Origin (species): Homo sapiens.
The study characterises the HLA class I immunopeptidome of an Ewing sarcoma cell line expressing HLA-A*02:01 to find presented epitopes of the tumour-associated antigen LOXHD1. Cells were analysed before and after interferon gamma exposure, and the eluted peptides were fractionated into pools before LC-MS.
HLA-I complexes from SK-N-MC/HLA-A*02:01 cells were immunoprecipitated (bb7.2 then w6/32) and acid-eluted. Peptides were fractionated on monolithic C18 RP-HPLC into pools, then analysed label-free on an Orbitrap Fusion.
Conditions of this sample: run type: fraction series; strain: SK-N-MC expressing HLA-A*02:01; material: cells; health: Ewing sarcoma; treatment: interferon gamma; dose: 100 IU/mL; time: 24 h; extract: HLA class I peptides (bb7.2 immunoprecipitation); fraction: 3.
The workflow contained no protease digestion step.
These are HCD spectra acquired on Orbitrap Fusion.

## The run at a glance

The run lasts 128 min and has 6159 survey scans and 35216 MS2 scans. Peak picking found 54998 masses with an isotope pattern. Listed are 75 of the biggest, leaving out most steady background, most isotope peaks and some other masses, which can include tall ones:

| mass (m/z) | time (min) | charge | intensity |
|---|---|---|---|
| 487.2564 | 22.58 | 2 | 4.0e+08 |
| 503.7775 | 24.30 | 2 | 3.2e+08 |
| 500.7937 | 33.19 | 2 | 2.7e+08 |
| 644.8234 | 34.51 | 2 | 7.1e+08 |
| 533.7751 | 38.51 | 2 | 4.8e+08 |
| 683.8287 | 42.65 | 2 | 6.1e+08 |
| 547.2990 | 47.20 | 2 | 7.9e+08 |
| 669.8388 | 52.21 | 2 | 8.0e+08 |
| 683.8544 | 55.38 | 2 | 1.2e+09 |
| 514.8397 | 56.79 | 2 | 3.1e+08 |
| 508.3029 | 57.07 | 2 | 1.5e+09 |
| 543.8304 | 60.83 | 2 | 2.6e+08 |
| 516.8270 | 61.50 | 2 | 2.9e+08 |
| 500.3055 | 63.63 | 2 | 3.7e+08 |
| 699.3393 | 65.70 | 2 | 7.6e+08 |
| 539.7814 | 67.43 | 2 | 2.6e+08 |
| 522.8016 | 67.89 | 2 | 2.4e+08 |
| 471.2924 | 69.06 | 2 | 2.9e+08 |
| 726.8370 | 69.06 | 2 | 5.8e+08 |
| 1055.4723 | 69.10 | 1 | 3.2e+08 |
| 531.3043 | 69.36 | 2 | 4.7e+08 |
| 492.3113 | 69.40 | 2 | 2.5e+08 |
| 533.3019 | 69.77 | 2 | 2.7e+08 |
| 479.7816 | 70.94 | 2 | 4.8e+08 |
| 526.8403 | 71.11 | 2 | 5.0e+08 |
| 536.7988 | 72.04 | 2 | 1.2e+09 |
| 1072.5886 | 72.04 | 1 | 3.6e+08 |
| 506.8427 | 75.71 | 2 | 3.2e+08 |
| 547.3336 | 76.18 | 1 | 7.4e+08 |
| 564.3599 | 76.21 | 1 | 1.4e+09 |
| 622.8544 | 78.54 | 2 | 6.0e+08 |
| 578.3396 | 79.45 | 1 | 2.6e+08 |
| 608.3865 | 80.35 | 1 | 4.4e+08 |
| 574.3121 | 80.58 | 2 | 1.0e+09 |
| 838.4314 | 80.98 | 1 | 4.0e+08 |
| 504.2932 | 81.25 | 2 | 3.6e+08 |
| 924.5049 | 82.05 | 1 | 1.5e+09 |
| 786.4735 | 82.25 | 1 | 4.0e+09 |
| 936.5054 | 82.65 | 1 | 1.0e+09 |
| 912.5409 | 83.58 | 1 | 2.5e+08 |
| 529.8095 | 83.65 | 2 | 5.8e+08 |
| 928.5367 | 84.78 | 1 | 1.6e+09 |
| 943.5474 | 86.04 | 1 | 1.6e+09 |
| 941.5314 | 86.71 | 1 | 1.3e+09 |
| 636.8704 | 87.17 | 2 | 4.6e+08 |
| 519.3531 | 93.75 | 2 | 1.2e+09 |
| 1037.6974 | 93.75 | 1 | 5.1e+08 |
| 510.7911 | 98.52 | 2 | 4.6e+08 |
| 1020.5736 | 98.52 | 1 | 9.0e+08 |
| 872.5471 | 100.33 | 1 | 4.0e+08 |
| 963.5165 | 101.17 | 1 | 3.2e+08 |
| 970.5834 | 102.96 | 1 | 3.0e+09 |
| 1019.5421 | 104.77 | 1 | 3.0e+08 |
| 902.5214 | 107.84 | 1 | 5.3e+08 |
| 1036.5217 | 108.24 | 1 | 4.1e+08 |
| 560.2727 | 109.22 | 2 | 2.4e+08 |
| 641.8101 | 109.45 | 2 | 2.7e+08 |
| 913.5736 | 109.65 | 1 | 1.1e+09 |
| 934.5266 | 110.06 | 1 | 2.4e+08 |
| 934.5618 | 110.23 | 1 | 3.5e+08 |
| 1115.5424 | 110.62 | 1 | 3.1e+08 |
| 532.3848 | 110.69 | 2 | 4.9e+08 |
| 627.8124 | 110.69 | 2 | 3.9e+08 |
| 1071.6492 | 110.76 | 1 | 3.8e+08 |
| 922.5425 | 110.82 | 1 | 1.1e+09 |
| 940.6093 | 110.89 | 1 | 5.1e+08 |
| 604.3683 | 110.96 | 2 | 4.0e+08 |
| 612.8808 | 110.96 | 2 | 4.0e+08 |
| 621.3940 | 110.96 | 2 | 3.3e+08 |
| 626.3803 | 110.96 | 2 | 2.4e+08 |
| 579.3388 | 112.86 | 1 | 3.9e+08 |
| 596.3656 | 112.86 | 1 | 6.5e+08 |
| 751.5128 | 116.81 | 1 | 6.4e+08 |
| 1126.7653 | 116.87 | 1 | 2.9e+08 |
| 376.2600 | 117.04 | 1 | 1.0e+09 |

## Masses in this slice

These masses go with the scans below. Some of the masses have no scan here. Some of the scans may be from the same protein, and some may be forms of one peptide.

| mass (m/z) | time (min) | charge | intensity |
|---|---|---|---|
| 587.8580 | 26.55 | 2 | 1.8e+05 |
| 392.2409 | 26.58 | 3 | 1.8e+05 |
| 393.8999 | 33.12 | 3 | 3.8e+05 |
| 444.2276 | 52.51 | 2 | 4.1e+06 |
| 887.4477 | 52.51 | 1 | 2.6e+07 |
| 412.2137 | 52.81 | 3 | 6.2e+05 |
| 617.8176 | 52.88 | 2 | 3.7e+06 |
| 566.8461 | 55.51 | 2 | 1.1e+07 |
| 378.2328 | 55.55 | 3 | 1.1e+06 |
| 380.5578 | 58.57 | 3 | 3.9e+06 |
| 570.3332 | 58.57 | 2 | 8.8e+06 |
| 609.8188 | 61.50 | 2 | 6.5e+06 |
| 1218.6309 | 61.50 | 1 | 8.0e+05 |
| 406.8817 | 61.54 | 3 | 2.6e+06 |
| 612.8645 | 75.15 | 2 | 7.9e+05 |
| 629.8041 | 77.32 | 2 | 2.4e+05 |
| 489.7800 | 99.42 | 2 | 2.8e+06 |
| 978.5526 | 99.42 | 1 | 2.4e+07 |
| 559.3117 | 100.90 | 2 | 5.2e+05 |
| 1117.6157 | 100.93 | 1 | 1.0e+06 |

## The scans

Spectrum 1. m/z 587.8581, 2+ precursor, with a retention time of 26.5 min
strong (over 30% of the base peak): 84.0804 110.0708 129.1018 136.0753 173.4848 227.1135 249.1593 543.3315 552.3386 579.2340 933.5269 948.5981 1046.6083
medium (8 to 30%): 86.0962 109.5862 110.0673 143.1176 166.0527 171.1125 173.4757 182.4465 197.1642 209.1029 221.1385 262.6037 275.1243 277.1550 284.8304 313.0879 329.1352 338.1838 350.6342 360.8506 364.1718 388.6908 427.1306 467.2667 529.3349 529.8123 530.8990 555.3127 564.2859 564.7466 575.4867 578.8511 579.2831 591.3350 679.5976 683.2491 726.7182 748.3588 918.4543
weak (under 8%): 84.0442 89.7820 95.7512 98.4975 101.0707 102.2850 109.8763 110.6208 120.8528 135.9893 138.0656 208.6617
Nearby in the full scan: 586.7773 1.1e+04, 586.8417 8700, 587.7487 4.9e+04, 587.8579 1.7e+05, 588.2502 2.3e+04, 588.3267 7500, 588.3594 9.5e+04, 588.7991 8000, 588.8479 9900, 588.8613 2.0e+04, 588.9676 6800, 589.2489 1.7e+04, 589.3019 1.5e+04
Leading candidate: KLGLAKSIHHA
Assignment confidence: firm, 99%
Next best: none
From: Small ribosomal subunit protein uS4 (RPS9, P46781)
Fragment ions: 84.0804 = imm(K-NH3), 86.0962 = imm(L/I), 110.0708 = imm(H), 209.1029 = y2-H2O, 227.1135 = y2, 338.1838 = y6-NH3++, 364.1718 = y3, 467.2667 = y9++, 543.3315 = b10++, 564.2859 = y5, 578.8511 = p-H2O++, 933.5269 = y9, 948.5981 = b9, 1046.6083 = y10

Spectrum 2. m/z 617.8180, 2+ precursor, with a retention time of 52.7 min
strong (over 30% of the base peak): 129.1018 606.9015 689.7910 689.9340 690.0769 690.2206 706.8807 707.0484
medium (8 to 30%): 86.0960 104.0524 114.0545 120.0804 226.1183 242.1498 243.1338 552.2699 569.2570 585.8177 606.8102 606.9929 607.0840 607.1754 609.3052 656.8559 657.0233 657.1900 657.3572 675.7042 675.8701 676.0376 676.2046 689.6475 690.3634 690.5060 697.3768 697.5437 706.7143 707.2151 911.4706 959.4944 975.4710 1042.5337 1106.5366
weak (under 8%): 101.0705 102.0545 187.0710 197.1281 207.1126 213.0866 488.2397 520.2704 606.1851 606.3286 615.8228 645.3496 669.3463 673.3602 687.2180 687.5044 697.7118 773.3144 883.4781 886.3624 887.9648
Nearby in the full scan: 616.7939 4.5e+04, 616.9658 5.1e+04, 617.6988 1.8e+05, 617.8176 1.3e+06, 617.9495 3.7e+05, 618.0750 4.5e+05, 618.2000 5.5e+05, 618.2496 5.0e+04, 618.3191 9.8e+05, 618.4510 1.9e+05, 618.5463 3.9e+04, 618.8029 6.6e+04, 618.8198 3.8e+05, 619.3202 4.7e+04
Leading candidate: KM[+15.9949]WRDLEQL
Assignment confidence: good, 90%
Next best: none
From: Intraflagellar transport protein 81 homolog (IFT81, Q8WYA0)
Fragment ions: 86.0960 = imm(L/I), 101.0705 = imm(Q), 102.0545 = imm(E), 104.0524 = imm(M), 242.1498 = y2-H2O, 243.1338 = y2-NH3, 488.2397 = b7++, 552.2699 = b8++, 585.8177 = p-CH4SO++, 609.3052 = p-NH3++, 669.3463 = b5-CH4SO, 911.4706 = b7-CH4SO, 959.4944 = y7, 975.4710 = b7, 1042.5337 = y8-CH4SO, 1106.5366 = y8

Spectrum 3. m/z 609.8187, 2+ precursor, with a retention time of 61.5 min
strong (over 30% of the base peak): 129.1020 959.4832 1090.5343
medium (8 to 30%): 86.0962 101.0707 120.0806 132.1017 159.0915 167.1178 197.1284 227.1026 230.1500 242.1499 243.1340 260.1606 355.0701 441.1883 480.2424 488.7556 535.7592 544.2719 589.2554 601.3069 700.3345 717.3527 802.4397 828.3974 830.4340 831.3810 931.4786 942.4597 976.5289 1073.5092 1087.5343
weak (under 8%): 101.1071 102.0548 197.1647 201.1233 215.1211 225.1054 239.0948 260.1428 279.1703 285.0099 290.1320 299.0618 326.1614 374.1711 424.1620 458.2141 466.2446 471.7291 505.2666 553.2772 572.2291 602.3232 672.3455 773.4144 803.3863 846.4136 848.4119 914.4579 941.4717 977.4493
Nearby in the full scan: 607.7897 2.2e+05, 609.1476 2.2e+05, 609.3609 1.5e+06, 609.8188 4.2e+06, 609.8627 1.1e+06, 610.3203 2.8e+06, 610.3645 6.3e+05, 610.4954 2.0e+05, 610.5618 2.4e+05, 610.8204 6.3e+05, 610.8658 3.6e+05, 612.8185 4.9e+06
Relative to scan 2, this peptide measures about 16.00 Da lighter. Moved by the same mass, divided by the ion's charge: that scan's b7 to 959.4832, b7++ to 480.2424, b8++ to 544.2719, y8 to 1090.5343.
Leading candidate: KMWRDLEQL
Assignment confidence: firm, 99%
Next best: none
From: Intraflagellar transport protein 81 homolog (IFT81, Q8WYA0)
Fragment ions: 86.0962 = imm(L/I), 101.0707 = imm(Q), 101.1071 = a1, 102.0548 = imm(E), 132.1017 = y1, 159.0915 = imm(W), 242.1499 = y2-H2O, 243.1340 = y2-NH3, 260.1428 = b2, 260.1606 = y2, 458.2141 = WRD internal, 471.7291 = b7-NH3++, 480.2424 = b7++, 535.7592 = b8-NH3++, 544.2719 = b8++, 589.2554 = MWRD internal, 601.3069 = p-NH3++, 602.3232 = b4, 717.3527 = b5, 773.4144 = y6, 802.4397 = a6, 830.4340 = b6, 931.4786 = a7, 941.4717 = b7-H2O, 959.4832 = b7, 1073.5092 = y8-NH3, 1087.5343 = b8, 1090.5343 = y8

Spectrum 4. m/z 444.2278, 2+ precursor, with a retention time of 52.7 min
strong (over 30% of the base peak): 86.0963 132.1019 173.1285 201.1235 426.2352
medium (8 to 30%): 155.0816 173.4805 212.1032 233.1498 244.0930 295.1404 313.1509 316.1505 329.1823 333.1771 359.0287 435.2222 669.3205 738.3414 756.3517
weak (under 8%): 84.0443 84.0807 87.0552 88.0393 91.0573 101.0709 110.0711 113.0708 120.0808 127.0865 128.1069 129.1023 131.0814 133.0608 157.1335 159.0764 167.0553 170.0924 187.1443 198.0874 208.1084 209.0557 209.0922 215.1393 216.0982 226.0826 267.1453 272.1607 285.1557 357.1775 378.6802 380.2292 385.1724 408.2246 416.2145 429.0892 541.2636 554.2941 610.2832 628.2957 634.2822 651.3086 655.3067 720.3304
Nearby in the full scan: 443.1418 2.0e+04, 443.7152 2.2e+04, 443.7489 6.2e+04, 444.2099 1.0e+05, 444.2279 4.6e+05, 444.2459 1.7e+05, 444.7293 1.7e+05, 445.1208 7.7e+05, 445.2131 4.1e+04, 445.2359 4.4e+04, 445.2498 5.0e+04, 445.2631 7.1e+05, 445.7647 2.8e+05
Leading candidate: SLDQPGGTL
Assignment confidence: firm, 99%
Next best: none
From: Transcription intermediary factor 1-beta (TRIM28, Q13263)
Fragment ions: 84.0443 = imm(Q-NH3), 86.0963 = imm(L/I), 88.0393 = imm(D), 101.0709 = imm(Q), 127.0865 = PG-CO internal, 131.0814 = GT-CO internal, 132.1019 = y1, 155.0816 = PG internal, 159.0764 = GT internal, 173.1285 = a2, 198.0874 = GGT-H2O internal, 201.1235 = b2, 212.1032 = PGG internal, 215.1393 = y2-H2O, 216.0982 = GGT internal, 233.1498 = y2, 244.0930 = DQ internal, 272.1607 = y3-H2O, 313.1509 = PGGT internal, 316.1505 = b3, 329.1823 = y4-H2O, 357.1775 = LDQ internal, 426.2352 = y5-H2O, 435.2222 = p-H2O++, 541.2636 = b5, 554.2941 = y6-H2O, 655.3067 = b7, 669.3205 = y7-H2O, 738.3414 = b8-H2O, 756.3517 = b8

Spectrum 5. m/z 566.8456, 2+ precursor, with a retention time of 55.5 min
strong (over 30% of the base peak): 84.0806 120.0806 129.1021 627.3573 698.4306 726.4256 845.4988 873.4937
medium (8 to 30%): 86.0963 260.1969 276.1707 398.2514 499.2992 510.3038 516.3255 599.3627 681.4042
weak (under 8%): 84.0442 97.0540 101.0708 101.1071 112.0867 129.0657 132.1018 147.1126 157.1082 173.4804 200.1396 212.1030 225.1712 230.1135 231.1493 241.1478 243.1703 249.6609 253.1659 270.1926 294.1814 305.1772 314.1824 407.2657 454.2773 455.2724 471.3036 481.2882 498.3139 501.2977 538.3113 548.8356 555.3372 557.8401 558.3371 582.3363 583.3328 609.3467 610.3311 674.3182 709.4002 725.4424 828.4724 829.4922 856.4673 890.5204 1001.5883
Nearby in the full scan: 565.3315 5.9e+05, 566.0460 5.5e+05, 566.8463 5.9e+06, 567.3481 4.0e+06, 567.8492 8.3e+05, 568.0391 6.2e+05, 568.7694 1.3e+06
Leading candidate: RLQTQVFKL
Assignment confidence: firm, 99%
Next best: none
From: Small ribosomal subunit protein uS4 (RPS9, P46781)
Fragment ions: 84.0442 = imm(Q-NH3), 84.0806 = imm(K-NH3), 86.0963 = imm(L/I), 101.0708 = imm(Q), 101.1071 = imm(K), 112.0867 = imm(R-NH3), 120.0806 = imm(F), 132.1018 = y1, 212.1030 = QT-H2O internal, 230.1135 = QT internal, 241.1478 = b4-H2O++, 243.1703 = y2-NH3, 253.1659 = b2-NH3, 260.1969 = y2, 270.1926 = b2, 276.1707 = FK internal, 305.1772 = b5-H2O++, 314.1824 = b5++, 398.2514 = b3, 407.2657 = y3, 471.3036 = a4, 481.2882 = b4-H2O, 499.2992 = b4, 501.2977 = b8++, 557.8401 = p-H2O++, 558.3371 = p-NH3++, 599.3627 = a5, 609.3467 = b5-H2O, 610.3311 = b5-NH3, 627.3573 = b5, 698.4306 = a6, 709.4002 = b6-NH3, 726.4256 = b6, 845.4988 = a7, 856.4673 = b7-NH3, 873.4937 = b7, 1001.5883 = b8

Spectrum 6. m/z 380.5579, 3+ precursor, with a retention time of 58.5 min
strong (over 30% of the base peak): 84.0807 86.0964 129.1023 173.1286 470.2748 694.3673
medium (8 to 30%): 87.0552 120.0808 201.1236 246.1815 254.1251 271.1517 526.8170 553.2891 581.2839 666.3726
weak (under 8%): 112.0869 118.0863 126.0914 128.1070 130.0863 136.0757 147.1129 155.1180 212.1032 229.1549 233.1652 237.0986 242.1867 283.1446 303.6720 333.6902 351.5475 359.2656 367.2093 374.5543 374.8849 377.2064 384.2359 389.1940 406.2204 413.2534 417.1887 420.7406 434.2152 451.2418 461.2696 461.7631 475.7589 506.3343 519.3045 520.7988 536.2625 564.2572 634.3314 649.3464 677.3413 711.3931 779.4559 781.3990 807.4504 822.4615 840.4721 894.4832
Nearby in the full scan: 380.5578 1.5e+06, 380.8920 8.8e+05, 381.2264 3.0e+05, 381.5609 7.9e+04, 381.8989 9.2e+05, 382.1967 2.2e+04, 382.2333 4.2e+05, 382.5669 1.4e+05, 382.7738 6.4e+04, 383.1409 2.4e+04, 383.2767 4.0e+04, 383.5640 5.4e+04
Leading candidate: SLNRYFIKV
Assignment confidence: firm, 99%
Next best: none
From: Forkhead box protein K1 (FOXK1, P85037) (or a close relative)
Fragment ions: 84.0807 = imm(K-NH3), 86.0964 = imm(L/I), 87.0552 = imm(N), 112.0869 = imm(R-NH3), 118.0863 = y1, 120.0808 = imm(F), 136.0757 = imm(Y), 173.1286 = a2, 201.1236 = b2, 229.1549 = y2-NH3, 242.1867 = IK internal, 246.1815 = y2, 271.1517 = NR internal, 351.5475 = y8+++, 359.2656 = y3, 374.5543 = p-H2O+++, 374.8849 = p-NH3+++, 384.2359 = LNR internal, 413.2534 = y6++, 434.2152 = NRY internal, 461.7631 = y7-NH3++, 470.2748 = y7++, 506.3343 = y4, 526.8170 = y8++, 581.2839 = NRYF internal, 634.3314 = b5, 781.3990 = b6, 894.4832 = b7

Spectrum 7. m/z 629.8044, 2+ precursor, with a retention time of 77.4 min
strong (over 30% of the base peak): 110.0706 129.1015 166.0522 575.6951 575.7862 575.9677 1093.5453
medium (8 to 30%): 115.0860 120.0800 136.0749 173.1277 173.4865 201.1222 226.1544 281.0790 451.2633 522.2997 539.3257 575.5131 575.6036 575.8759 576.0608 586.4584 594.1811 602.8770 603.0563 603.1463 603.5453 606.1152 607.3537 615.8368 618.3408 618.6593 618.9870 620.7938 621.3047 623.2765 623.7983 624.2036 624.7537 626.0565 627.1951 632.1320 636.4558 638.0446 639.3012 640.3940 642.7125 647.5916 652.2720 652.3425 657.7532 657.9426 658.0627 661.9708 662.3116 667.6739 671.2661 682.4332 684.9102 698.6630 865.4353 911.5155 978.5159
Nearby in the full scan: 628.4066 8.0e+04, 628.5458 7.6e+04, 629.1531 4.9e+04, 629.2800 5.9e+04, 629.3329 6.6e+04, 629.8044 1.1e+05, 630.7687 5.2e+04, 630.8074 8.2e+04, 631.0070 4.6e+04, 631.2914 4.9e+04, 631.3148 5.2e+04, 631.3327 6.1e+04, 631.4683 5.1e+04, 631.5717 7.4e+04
Leading candidate: SLIHALDDLDM[+15.9949]
Assignment confidence: firm, 99%
Next best: none
From: X-ray repair cross-complementing protein 5 (XRCC5, P13010)
Fragment ions: 110.0706 = imm(H), 166.0522 = y1, 173.1277 = a2, 201.1222 = b2, 281.0790 = y2, 451.2633 = b4, 522.2997 = b5, 620.7938 = p-H2O++, 865.4353 = b8, 978.5159 = b9, 1093.5453 = b10

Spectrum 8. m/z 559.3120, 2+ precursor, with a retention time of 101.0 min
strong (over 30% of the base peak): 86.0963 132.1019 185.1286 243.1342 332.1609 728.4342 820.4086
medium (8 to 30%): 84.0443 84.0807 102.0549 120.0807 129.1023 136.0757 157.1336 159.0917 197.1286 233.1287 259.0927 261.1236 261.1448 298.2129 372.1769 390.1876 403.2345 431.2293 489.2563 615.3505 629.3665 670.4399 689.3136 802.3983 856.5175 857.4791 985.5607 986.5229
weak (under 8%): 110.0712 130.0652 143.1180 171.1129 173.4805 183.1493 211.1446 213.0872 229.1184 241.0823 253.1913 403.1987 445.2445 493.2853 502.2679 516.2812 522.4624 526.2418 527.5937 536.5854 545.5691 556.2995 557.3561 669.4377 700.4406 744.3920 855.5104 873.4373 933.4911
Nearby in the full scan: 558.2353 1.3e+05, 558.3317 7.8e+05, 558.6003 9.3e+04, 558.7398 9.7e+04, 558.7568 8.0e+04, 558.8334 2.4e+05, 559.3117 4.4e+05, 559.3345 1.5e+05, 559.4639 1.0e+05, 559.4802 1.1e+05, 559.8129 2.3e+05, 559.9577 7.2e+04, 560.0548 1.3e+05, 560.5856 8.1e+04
Leading candidate: ALLPYAVEEL
Assignment confidence: firm, 99%
Next best: none
From: E3 ubiquitin-protein ligase UBR5 (UBR5, O95071)
Fragment ions: 84.0443 = imm(E-H2O), 86.0963 = imm(L/I), 102.0549 = imm(E), 132.1019 = y1, 136.0757 = imm(Y), 143.1180 = AV-CO internal, 157.1336 = a2, 171.1129 = AV internal, 183.1493 = LP-CO internal, 185.1286 = b2, 211.1446 = LP internal, 229.1184 = VE internal, 233.1287 = PY-CO internal, 241.0823 = EE-H2O internal, 243.1342 = y2-H2O, 259.0927 = EE internal, 261.1236 = PY internal, 261.1448 = y2, 298.2129 = b3, 332.1609 = PYA internal, 372.1769 = y3-H2O, 390.1876 = y3, 431.2293 = PYAV internal, 445.2445 = LPYA internal, 489.2563 = y4, 629.3665 = b6, 689.3136 = PYAVEE internal, 700.4406 = a7, 728.4342 = b7, 802.3983 = y7-H2O, 820.4086 = y7, 857.4791 = b8, 933.4911 = y8, 986.5229 = b9

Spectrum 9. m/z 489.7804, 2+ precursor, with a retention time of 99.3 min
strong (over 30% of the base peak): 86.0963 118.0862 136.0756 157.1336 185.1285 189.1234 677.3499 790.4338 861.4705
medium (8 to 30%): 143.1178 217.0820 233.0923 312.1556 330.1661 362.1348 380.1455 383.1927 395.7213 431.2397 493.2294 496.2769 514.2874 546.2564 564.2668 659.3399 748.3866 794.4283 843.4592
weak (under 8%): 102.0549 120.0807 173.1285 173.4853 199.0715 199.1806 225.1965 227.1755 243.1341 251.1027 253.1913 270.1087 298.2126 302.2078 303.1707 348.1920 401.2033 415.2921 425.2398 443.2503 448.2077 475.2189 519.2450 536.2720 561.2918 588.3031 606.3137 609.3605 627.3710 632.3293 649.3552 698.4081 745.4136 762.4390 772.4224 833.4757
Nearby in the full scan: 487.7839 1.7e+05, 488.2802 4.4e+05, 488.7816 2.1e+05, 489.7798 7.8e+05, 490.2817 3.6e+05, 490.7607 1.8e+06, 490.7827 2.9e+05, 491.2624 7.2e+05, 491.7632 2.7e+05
Leading candidate: ALYSELLAV
Assignment confidence: firm, 99%
Next best: none
From: E3 ubiquitin-protein ligase UBR5 (UBR5, O95071)
Fragment ions: 86.0963 = imm(L/I), 102.0549 = imm(E), 118.0862 = y1, 136.0756 = imm(Y), 157.1336 = a2, 185.1285 = b2, 189.1234 = y2, 199.0715 = SE-H2O internal, 199.1806 = LL-CO internal, 217.0820 = SE internal, 227.1755 = LL internal, 233.0923 = YS-H2O internal, 243.1341 = EL internal, 251.1027 = YS internal, 298.2126 = LLA internal, 302.2078 = y3, 312.1556 = SEL-H2O internal, 330.1661 = SEL internal, 348.1920 = b3, 362.1348 = YSE-H2O internal, 380.1455 = YSE internal, 415.2921 = y4, 443.2503 = SELL internal, 493.2294 = LYSE internal, 536.2720 = a5, 546.2564 = b5-H2O, 564.2668 = b5, 649.3552 = a6, 659.3399 = b6-H2O, 677.3499 = b6, 762.4390 = a7, 772.4224 = b7-H2O, 790.4338 = b7, 794.4283 = y7, 833.4757 = a8, 843.4592 = b8-H2O, 861.4705 = b8

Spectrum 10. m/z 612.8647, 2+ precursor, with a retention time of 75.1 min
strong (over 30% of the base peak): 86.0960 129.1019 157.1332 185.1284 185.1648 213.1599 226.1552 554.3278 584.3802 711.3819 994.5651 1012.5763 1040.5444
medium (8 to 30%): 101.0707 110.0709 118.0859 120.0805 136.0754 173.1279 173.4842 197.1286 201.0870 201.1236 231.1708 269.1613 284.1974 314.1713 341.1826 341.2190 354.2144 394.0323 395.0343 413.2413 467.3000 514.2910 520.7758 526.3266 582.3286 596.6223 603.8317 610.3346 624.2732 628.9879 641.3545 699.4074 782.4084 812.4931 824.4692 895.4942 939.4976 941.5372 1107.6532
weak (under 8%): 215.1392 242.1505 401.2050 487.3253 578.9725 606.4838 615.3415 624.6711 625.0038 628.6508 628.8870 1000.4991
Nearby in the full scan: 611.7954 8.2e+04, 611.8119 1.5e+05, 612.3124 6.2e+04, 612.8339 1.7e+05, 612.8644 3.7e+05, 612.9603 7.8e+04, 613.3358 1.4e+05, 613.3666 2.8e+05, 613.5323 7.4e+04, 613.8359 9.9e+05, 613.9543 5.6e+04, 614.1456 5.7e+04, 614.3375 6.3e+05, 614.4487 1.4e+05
Leading candidate: VLAEIDPKQLV
Assignment confidence: firm, 99%
Next best: none
From: Intraflagellar transport protein 81 homolog (IFT81, Q8WYA0)
Fragment ions: 86.0960 = imm(L/I), 101.0707 = imm(Q), 118.0859 = y1, 157.1332 = LA-CO internal, 185.1284 = LA internal, 185.1648 = a2, 201.0870 = AE internal, 213.1599 = b2, 226.1552 = PK internal, 231.1708 = y2, 242.1505 = QL internal, 284.1974 = b3, 314.1713 = LAE internal, 341.1826 = DPK internal, 341.2190 = y3-H2O, 354.2144 = PKQ internal, 413.2413 = b4, 467.3000 = PKQL internal, 487.3253 = y4, 526.3266 = b5, 554.3278 = b10++, 584.3802 = y5, 641.3545 = b6, 699.4074 = y6, 812.4931 = y7, 941.5372 = y8, 994.5651 = b9, 1012.5763 = y9, 1107.6532 = b10

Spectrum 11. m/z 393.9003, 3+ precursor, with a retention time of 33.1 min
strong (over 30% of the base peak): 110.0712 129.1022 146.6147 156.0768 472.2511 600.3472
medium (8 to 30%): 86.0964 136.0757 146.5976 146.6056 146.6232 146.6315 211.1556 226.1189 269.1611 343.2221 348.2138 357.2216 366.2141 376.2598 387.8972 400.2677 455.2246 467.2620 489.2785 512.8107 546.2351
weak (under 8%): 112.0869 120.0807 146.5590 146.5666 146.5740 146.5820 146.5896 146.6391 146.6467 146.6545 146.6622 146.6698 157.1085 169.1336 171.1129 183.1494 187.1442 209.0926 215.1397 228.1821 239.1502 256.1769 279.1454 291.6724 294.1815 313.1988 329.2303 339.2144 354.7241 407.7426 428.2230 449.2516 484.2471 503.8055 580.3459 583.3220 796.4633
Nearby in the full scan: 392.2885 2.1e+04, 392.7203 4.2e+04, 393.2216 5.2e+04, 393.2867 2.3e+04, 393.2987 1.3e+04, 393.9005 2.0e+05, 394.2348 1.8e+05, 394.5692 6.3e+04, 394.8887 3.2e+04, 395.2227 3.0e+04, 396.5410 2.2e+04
Leading candidate: RVTDKLTPIH
Assignment confidence: firm, 99%
Next best: none
From: Proteasome subunit beta type-6 (PSMB6, P28072)
Fragment ions: 86.0964 = imm(L/I), 110.0712 = imm(H), 112.0869 = imm(R-NH3), 120.0807 = b2-NH3++, 156.0768 = y1, 187.1442 = LT-CO internal, 215.1397 = LT internal, 228.1821 = a2, 239.1502 = b2-NH3, 256.1769 = b2, 269.1611 = y2, 291.6724 = b5-H2O++, 329.2303 = a3, 339.2144 = b3-H2O, 348.2138 = b6-H2O++, 354.7241 = y6++, 357.2216 = b3, 366.2141 = y3, 387.8972 = p-H2O+++, 407.7426 = b7++, 449.2516 = y4-H2O, 455.2246 = b4-NH3, 467.2620 = y4, 472.2511 = b4, 503.8055 = b9-H2O++, 512.8107 = b9++, 580.3459 = y5, 583.3220 = b5-NH3, 600.3472 = b5, 796.4633 = b7-H2O

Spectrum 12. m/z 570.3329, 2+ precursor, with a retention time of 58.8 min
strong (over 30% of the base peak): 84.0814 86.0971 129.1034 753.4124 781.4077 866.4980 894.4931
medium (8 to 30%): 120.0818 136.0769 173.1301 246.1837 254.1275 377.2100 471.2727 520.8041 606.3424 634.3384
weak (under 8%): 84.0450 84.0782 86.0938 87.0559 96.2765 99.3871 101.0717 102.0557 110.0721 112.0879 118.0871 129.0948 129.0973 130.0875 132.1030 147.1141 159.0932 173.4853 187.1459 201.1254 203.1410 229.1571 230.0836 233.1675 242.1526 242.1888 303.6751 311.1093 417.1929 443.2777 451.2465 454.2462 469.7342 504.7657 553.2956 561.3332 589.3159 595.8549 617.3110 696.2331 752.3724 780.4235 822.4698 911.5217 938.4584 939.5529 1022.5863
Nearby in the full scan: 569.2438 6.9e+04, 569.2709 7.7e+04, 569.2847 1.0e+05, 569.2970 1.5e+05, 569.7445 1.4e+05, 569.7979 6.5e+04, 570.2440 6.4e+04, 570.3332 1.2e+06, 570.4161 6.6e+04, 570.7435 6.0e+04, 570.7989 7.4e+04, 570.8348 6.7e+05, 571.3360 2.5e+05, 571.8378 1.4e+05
Same neutral mass as scan 6, at another charge and at about the same time. The peaks in common include that scan's b2, b5, b6, b7, y1 and y2.
Leading candidate: SLNRYFIKV
Assignment confidence: firm, 99%
Next best: none
From: Forkhead box protein K1 (FOXK1, P85037) (or a close relative)
Fragment ions: 84.0814 = imm(K-NH3), 86.0971 = imm(L/I), 87.0559 = imm(N), 112.0879 = imm(R-NH3), 118.0871 = y1, 120.0818 = imm(F), 136.0769 = imm(Y), 173.1301 = a2, 201.1254 = b2, 229.1571 = y2-NH3, 242.1888 = IK internal, 246.1837 = y2, 443.2777 = a4, 454.2462 = b4-NH3, 471.2727 = b4, 561.3332 = p-H2O++, 606.3424 = a5, 617.3110 = b5-NH3, 634.3384 = b5, 753.4124 = a6, 781.4077 = b6, 866.4980 = a7, 894.4931 = b7, 939.5529 = y7, 1022.5863 = b8

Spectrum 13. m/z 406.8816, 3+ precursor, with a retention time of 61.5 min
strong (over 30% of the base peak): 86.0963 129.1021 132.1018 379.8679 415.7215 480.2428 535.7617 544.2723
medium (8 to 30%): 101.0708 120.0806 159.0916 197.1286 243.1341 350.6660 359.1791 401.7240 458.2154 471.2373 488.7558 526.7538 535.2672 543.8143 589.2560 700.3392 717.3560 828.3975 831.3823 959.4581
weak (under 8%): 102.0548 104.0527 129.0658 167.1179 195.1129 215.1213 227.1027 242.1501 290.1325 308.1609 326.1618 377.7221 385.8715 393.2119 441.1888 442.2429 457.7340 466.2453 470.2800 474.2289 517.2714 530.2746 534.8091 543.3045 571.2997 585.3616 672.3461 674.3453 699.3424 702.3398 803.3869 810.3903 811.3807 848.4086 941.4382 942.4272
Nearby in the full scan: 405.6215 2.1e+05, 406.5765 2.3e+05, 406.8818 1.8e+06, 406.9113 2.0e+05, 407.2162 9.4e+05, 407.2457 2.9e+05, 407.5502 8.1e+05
Same neutral mass as scan 3, in a different charge state and at about the same time. The peaks in common include that scan's b5, b7++, b8++ and y1.
Leading candidate: KMWRDLEQL
Assignment confidence: firm, 98%
Next best: none
From: Intraflagellar transport protein 81 homolog (IFT81, Q8WYA0)
Fragment ions: 86.0963 = imm(L/I), 101.0708 = imm(Q), 102.0548 = imm(E), 104.0527 = imm(M), 132.1018 = y1, 159.0916 = imm(W), 242.1501 = y2-H2O, 243.1341 = y2-NH3, 350.6660 = b5-NH3++, 359.1791 = b5++, 415.7215 = b6++, 458.2154 = WRD internal, 471.2373 = b7-H2O++, 474.2289 = MWR internal, 480.2428 = b7++, 535.2672 = b8-H2O++, 535.7617 = b8-NH3++, 544.2723 = b8++, 571.2997 = WRDL internal, 589.2560 = MWRD internal, 699.3424 = b5-H2O, 717.3560 = b5

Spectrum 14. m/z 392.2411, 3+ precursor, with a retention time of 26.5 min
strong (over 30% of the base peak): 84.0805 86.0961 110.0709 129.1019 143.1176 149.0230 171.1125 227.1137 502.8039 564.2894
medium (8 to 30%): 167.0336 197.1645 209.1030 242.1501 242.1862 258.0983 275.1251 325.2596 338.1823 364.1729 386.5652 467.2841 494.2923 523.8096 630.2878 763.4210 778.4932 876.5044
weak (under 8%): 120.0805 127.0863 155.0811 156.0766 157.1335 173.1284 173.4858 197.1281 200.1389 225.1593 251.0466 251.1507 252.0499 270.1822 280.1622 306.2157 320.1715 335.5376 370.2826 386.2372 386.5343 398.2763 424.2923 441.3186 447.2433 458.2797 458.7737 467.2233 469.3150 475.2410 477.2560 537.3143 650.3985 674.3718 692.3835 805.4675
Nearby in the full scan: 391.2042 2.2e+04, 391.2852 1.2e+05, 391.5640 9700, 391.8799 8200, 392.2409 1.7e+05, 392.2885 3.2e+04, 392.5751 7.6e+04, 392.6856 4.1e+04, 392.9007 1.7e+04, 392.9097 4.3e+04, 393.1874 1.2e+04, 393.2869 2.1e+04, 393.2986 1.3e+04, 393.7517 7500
The same neutral mass as scan 1, in a different charge state and at about the same time. The peaks in common include that scan's y2, y3 and y5.
Leading candidate: KLGLAKSIHHA
Assignment confidence: firm, 99%
Next best: none
From: Small ribosomal subunit protein uS4 (RPS9, P46781)
Fragment ions: 84.0805 = imm(K-NH3), 86.0961 = imm(L/I), 110.0709 = imm(H), 209.1030 = y2-H2O, 225.1593 = b2-NH3, 227.1137 = y2, 242.1501 = GLA internal, 242.1862 = b2, 306.2157 = b6++, 338.1823 = y6-NH3++, 364.1729 = y3, 386.2372 = p-H2O+++, 386.5652 = p-NH3+++, 475.2410 = SIHH internal, 477.2560 = y4, 523.8096 = y10++, 564.2894 = y5, 674.3718 = y6-H2O, 692.3835 = y6, 763.4210 = y7, 876.5044 = y8

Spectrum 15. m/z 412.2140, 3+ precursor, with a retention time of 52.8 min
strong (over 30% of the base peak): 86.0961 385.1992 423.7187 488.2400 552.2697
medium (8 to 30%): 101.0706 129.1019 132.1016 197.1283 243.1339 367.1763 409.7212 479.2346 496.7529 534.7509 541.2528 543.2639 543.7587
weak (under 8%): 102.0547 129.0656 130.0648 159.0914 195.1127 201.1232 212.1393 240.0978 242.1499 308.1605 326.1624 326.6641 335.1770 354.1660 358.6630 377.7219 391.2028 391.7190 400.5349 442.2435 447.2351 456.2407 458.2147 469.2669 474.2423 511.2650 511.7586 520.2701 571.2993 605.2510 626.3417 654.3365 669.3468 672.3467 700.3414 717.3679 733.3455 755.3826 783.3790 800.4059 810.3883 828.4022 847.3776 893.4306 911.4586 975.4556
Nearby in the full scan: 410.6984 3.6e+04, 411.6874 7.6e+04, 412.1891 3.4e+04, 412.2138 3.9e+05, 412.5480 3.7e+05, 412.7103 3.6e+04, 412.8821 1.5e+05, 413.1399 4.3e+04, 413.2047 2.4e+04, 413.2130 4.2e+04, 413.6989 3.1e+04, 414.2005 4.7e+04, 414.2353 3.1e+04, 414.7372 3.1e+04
Relative to scan 13, the neutral mass is about 16.00 Da heavier. Recurring here: scan 13's y1. Moved by the same mass, divided by the ion's charge: that scan's b5 to 733.3455, b5++ to 367.1763, b6++ to 423.7187, b7++ to 488.2400, b8++ to 552.2697.
Leading candidate: KM[+15.9949]WRDLEQL
Assignment confidence: firm, 99%
Next best: none
From: Intraflagellar transport protein 81 homolog (IFT81, Q8WYA0)
Fragment ions: 86.0961 = imm(L/I), 101.0706 = imm(Q), 102.0547 = imm(E), 132.1016 = y1, 159.0914 = imm(W), 212.1393 = b2-CH4SO, 242.1499 = y2-H2O, 243.1339 = y2-NH3, 358.6630 = b5-NH3++, 367.1763 = b5++, 423.7187 = b6++, 458.2147 = WRD internal, 479.2346 = b7-H2O++, 488.2400 = b7++, 543.2639 = b8-H2O++, 543.7587 = b8-NH3++, 552.2697 = b8++, 571.2993 = WRDL internal, 605.2510 = M[+15.9949]WRD internal, 669.3468 = b5-CH4SO, 733.3455 = b5

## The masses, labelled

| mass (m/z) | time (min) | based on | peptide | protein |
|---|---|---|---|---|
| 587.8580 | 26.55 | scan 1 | KLGLAKSIHHA | RPS9 |
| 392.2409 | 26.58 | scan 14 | KLGLAKSIHHA | RPS9 |
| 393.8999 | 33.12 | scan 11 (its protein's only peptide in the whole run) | RVTDKLTPIH | PSMB6 (rests on one peptide) |
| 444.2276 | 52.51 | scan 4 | SLDQPGGTL | TRIM28 |
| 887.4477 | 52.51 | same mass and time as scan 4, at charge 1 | SLDQPGGTL | TRIM28 |
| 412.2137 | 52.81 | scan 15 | KM[+15.9949]WRDLEQL | IFT81 |
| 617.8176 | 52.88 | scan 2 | KM[+15.9949]WRDLEQL | IFT81 |
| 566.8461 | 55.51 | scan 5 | RLQTQVFKL | RPS9 |
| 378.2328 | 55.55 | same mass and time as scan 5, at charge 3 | RLQTQVFKL | RPS9 |
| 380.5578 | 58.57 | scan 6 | SLNRYFIKV | FOXK1 (or a close relative) |
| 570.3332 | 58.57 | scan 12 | SLNRYFIKV | FOXK1 (or a close relative) |
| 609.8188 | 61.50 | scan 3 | KMWRDLEQL | IFT81 |
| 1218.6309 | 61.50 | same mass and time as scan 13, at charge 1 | KMWRDLEQL | IFT81 |
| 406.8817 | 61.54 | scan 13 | KMWRDLEQL | IFT81 |
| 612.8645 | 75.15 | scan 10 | VLAEIDPKQLV | IFT81 |
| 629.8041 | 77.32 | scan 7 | SLIHALDDLDM[+15.9949] | XRCC5 |
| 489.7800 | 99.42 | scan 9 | ALYSELLAV | UBR5 |
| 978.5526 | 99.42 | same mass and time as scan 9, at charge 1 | ALYSELLAV | UBR5 |
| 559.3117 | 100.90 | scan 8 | ALLPYAVEEL | UBR5 |
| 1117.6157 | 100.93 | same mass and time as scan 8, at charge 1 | ALLPYAVEEL | UBR5 |

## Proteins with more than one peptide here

- Scans 1, 5 and 14: 2 peptides of Small ribosomal subunit protein uS4 (RPS9, P46781). These scans cover residues 109-126 of its 194 residues.
- Scans 2, 3, 10, 13 and 15: 2 peptides of Intraflagellar transport protein 81 homolog (IFT81, Q8WYA0). These scans cover residues 41-51 and 637-645 of its 676 residues.
- Scans 8 and 9: 2 peptides of E3 ubiquitin-protein ligase UBR5 (UBR5, O95071). These scans cover residues 376-384 and 1466-1475 of its 2799 residues.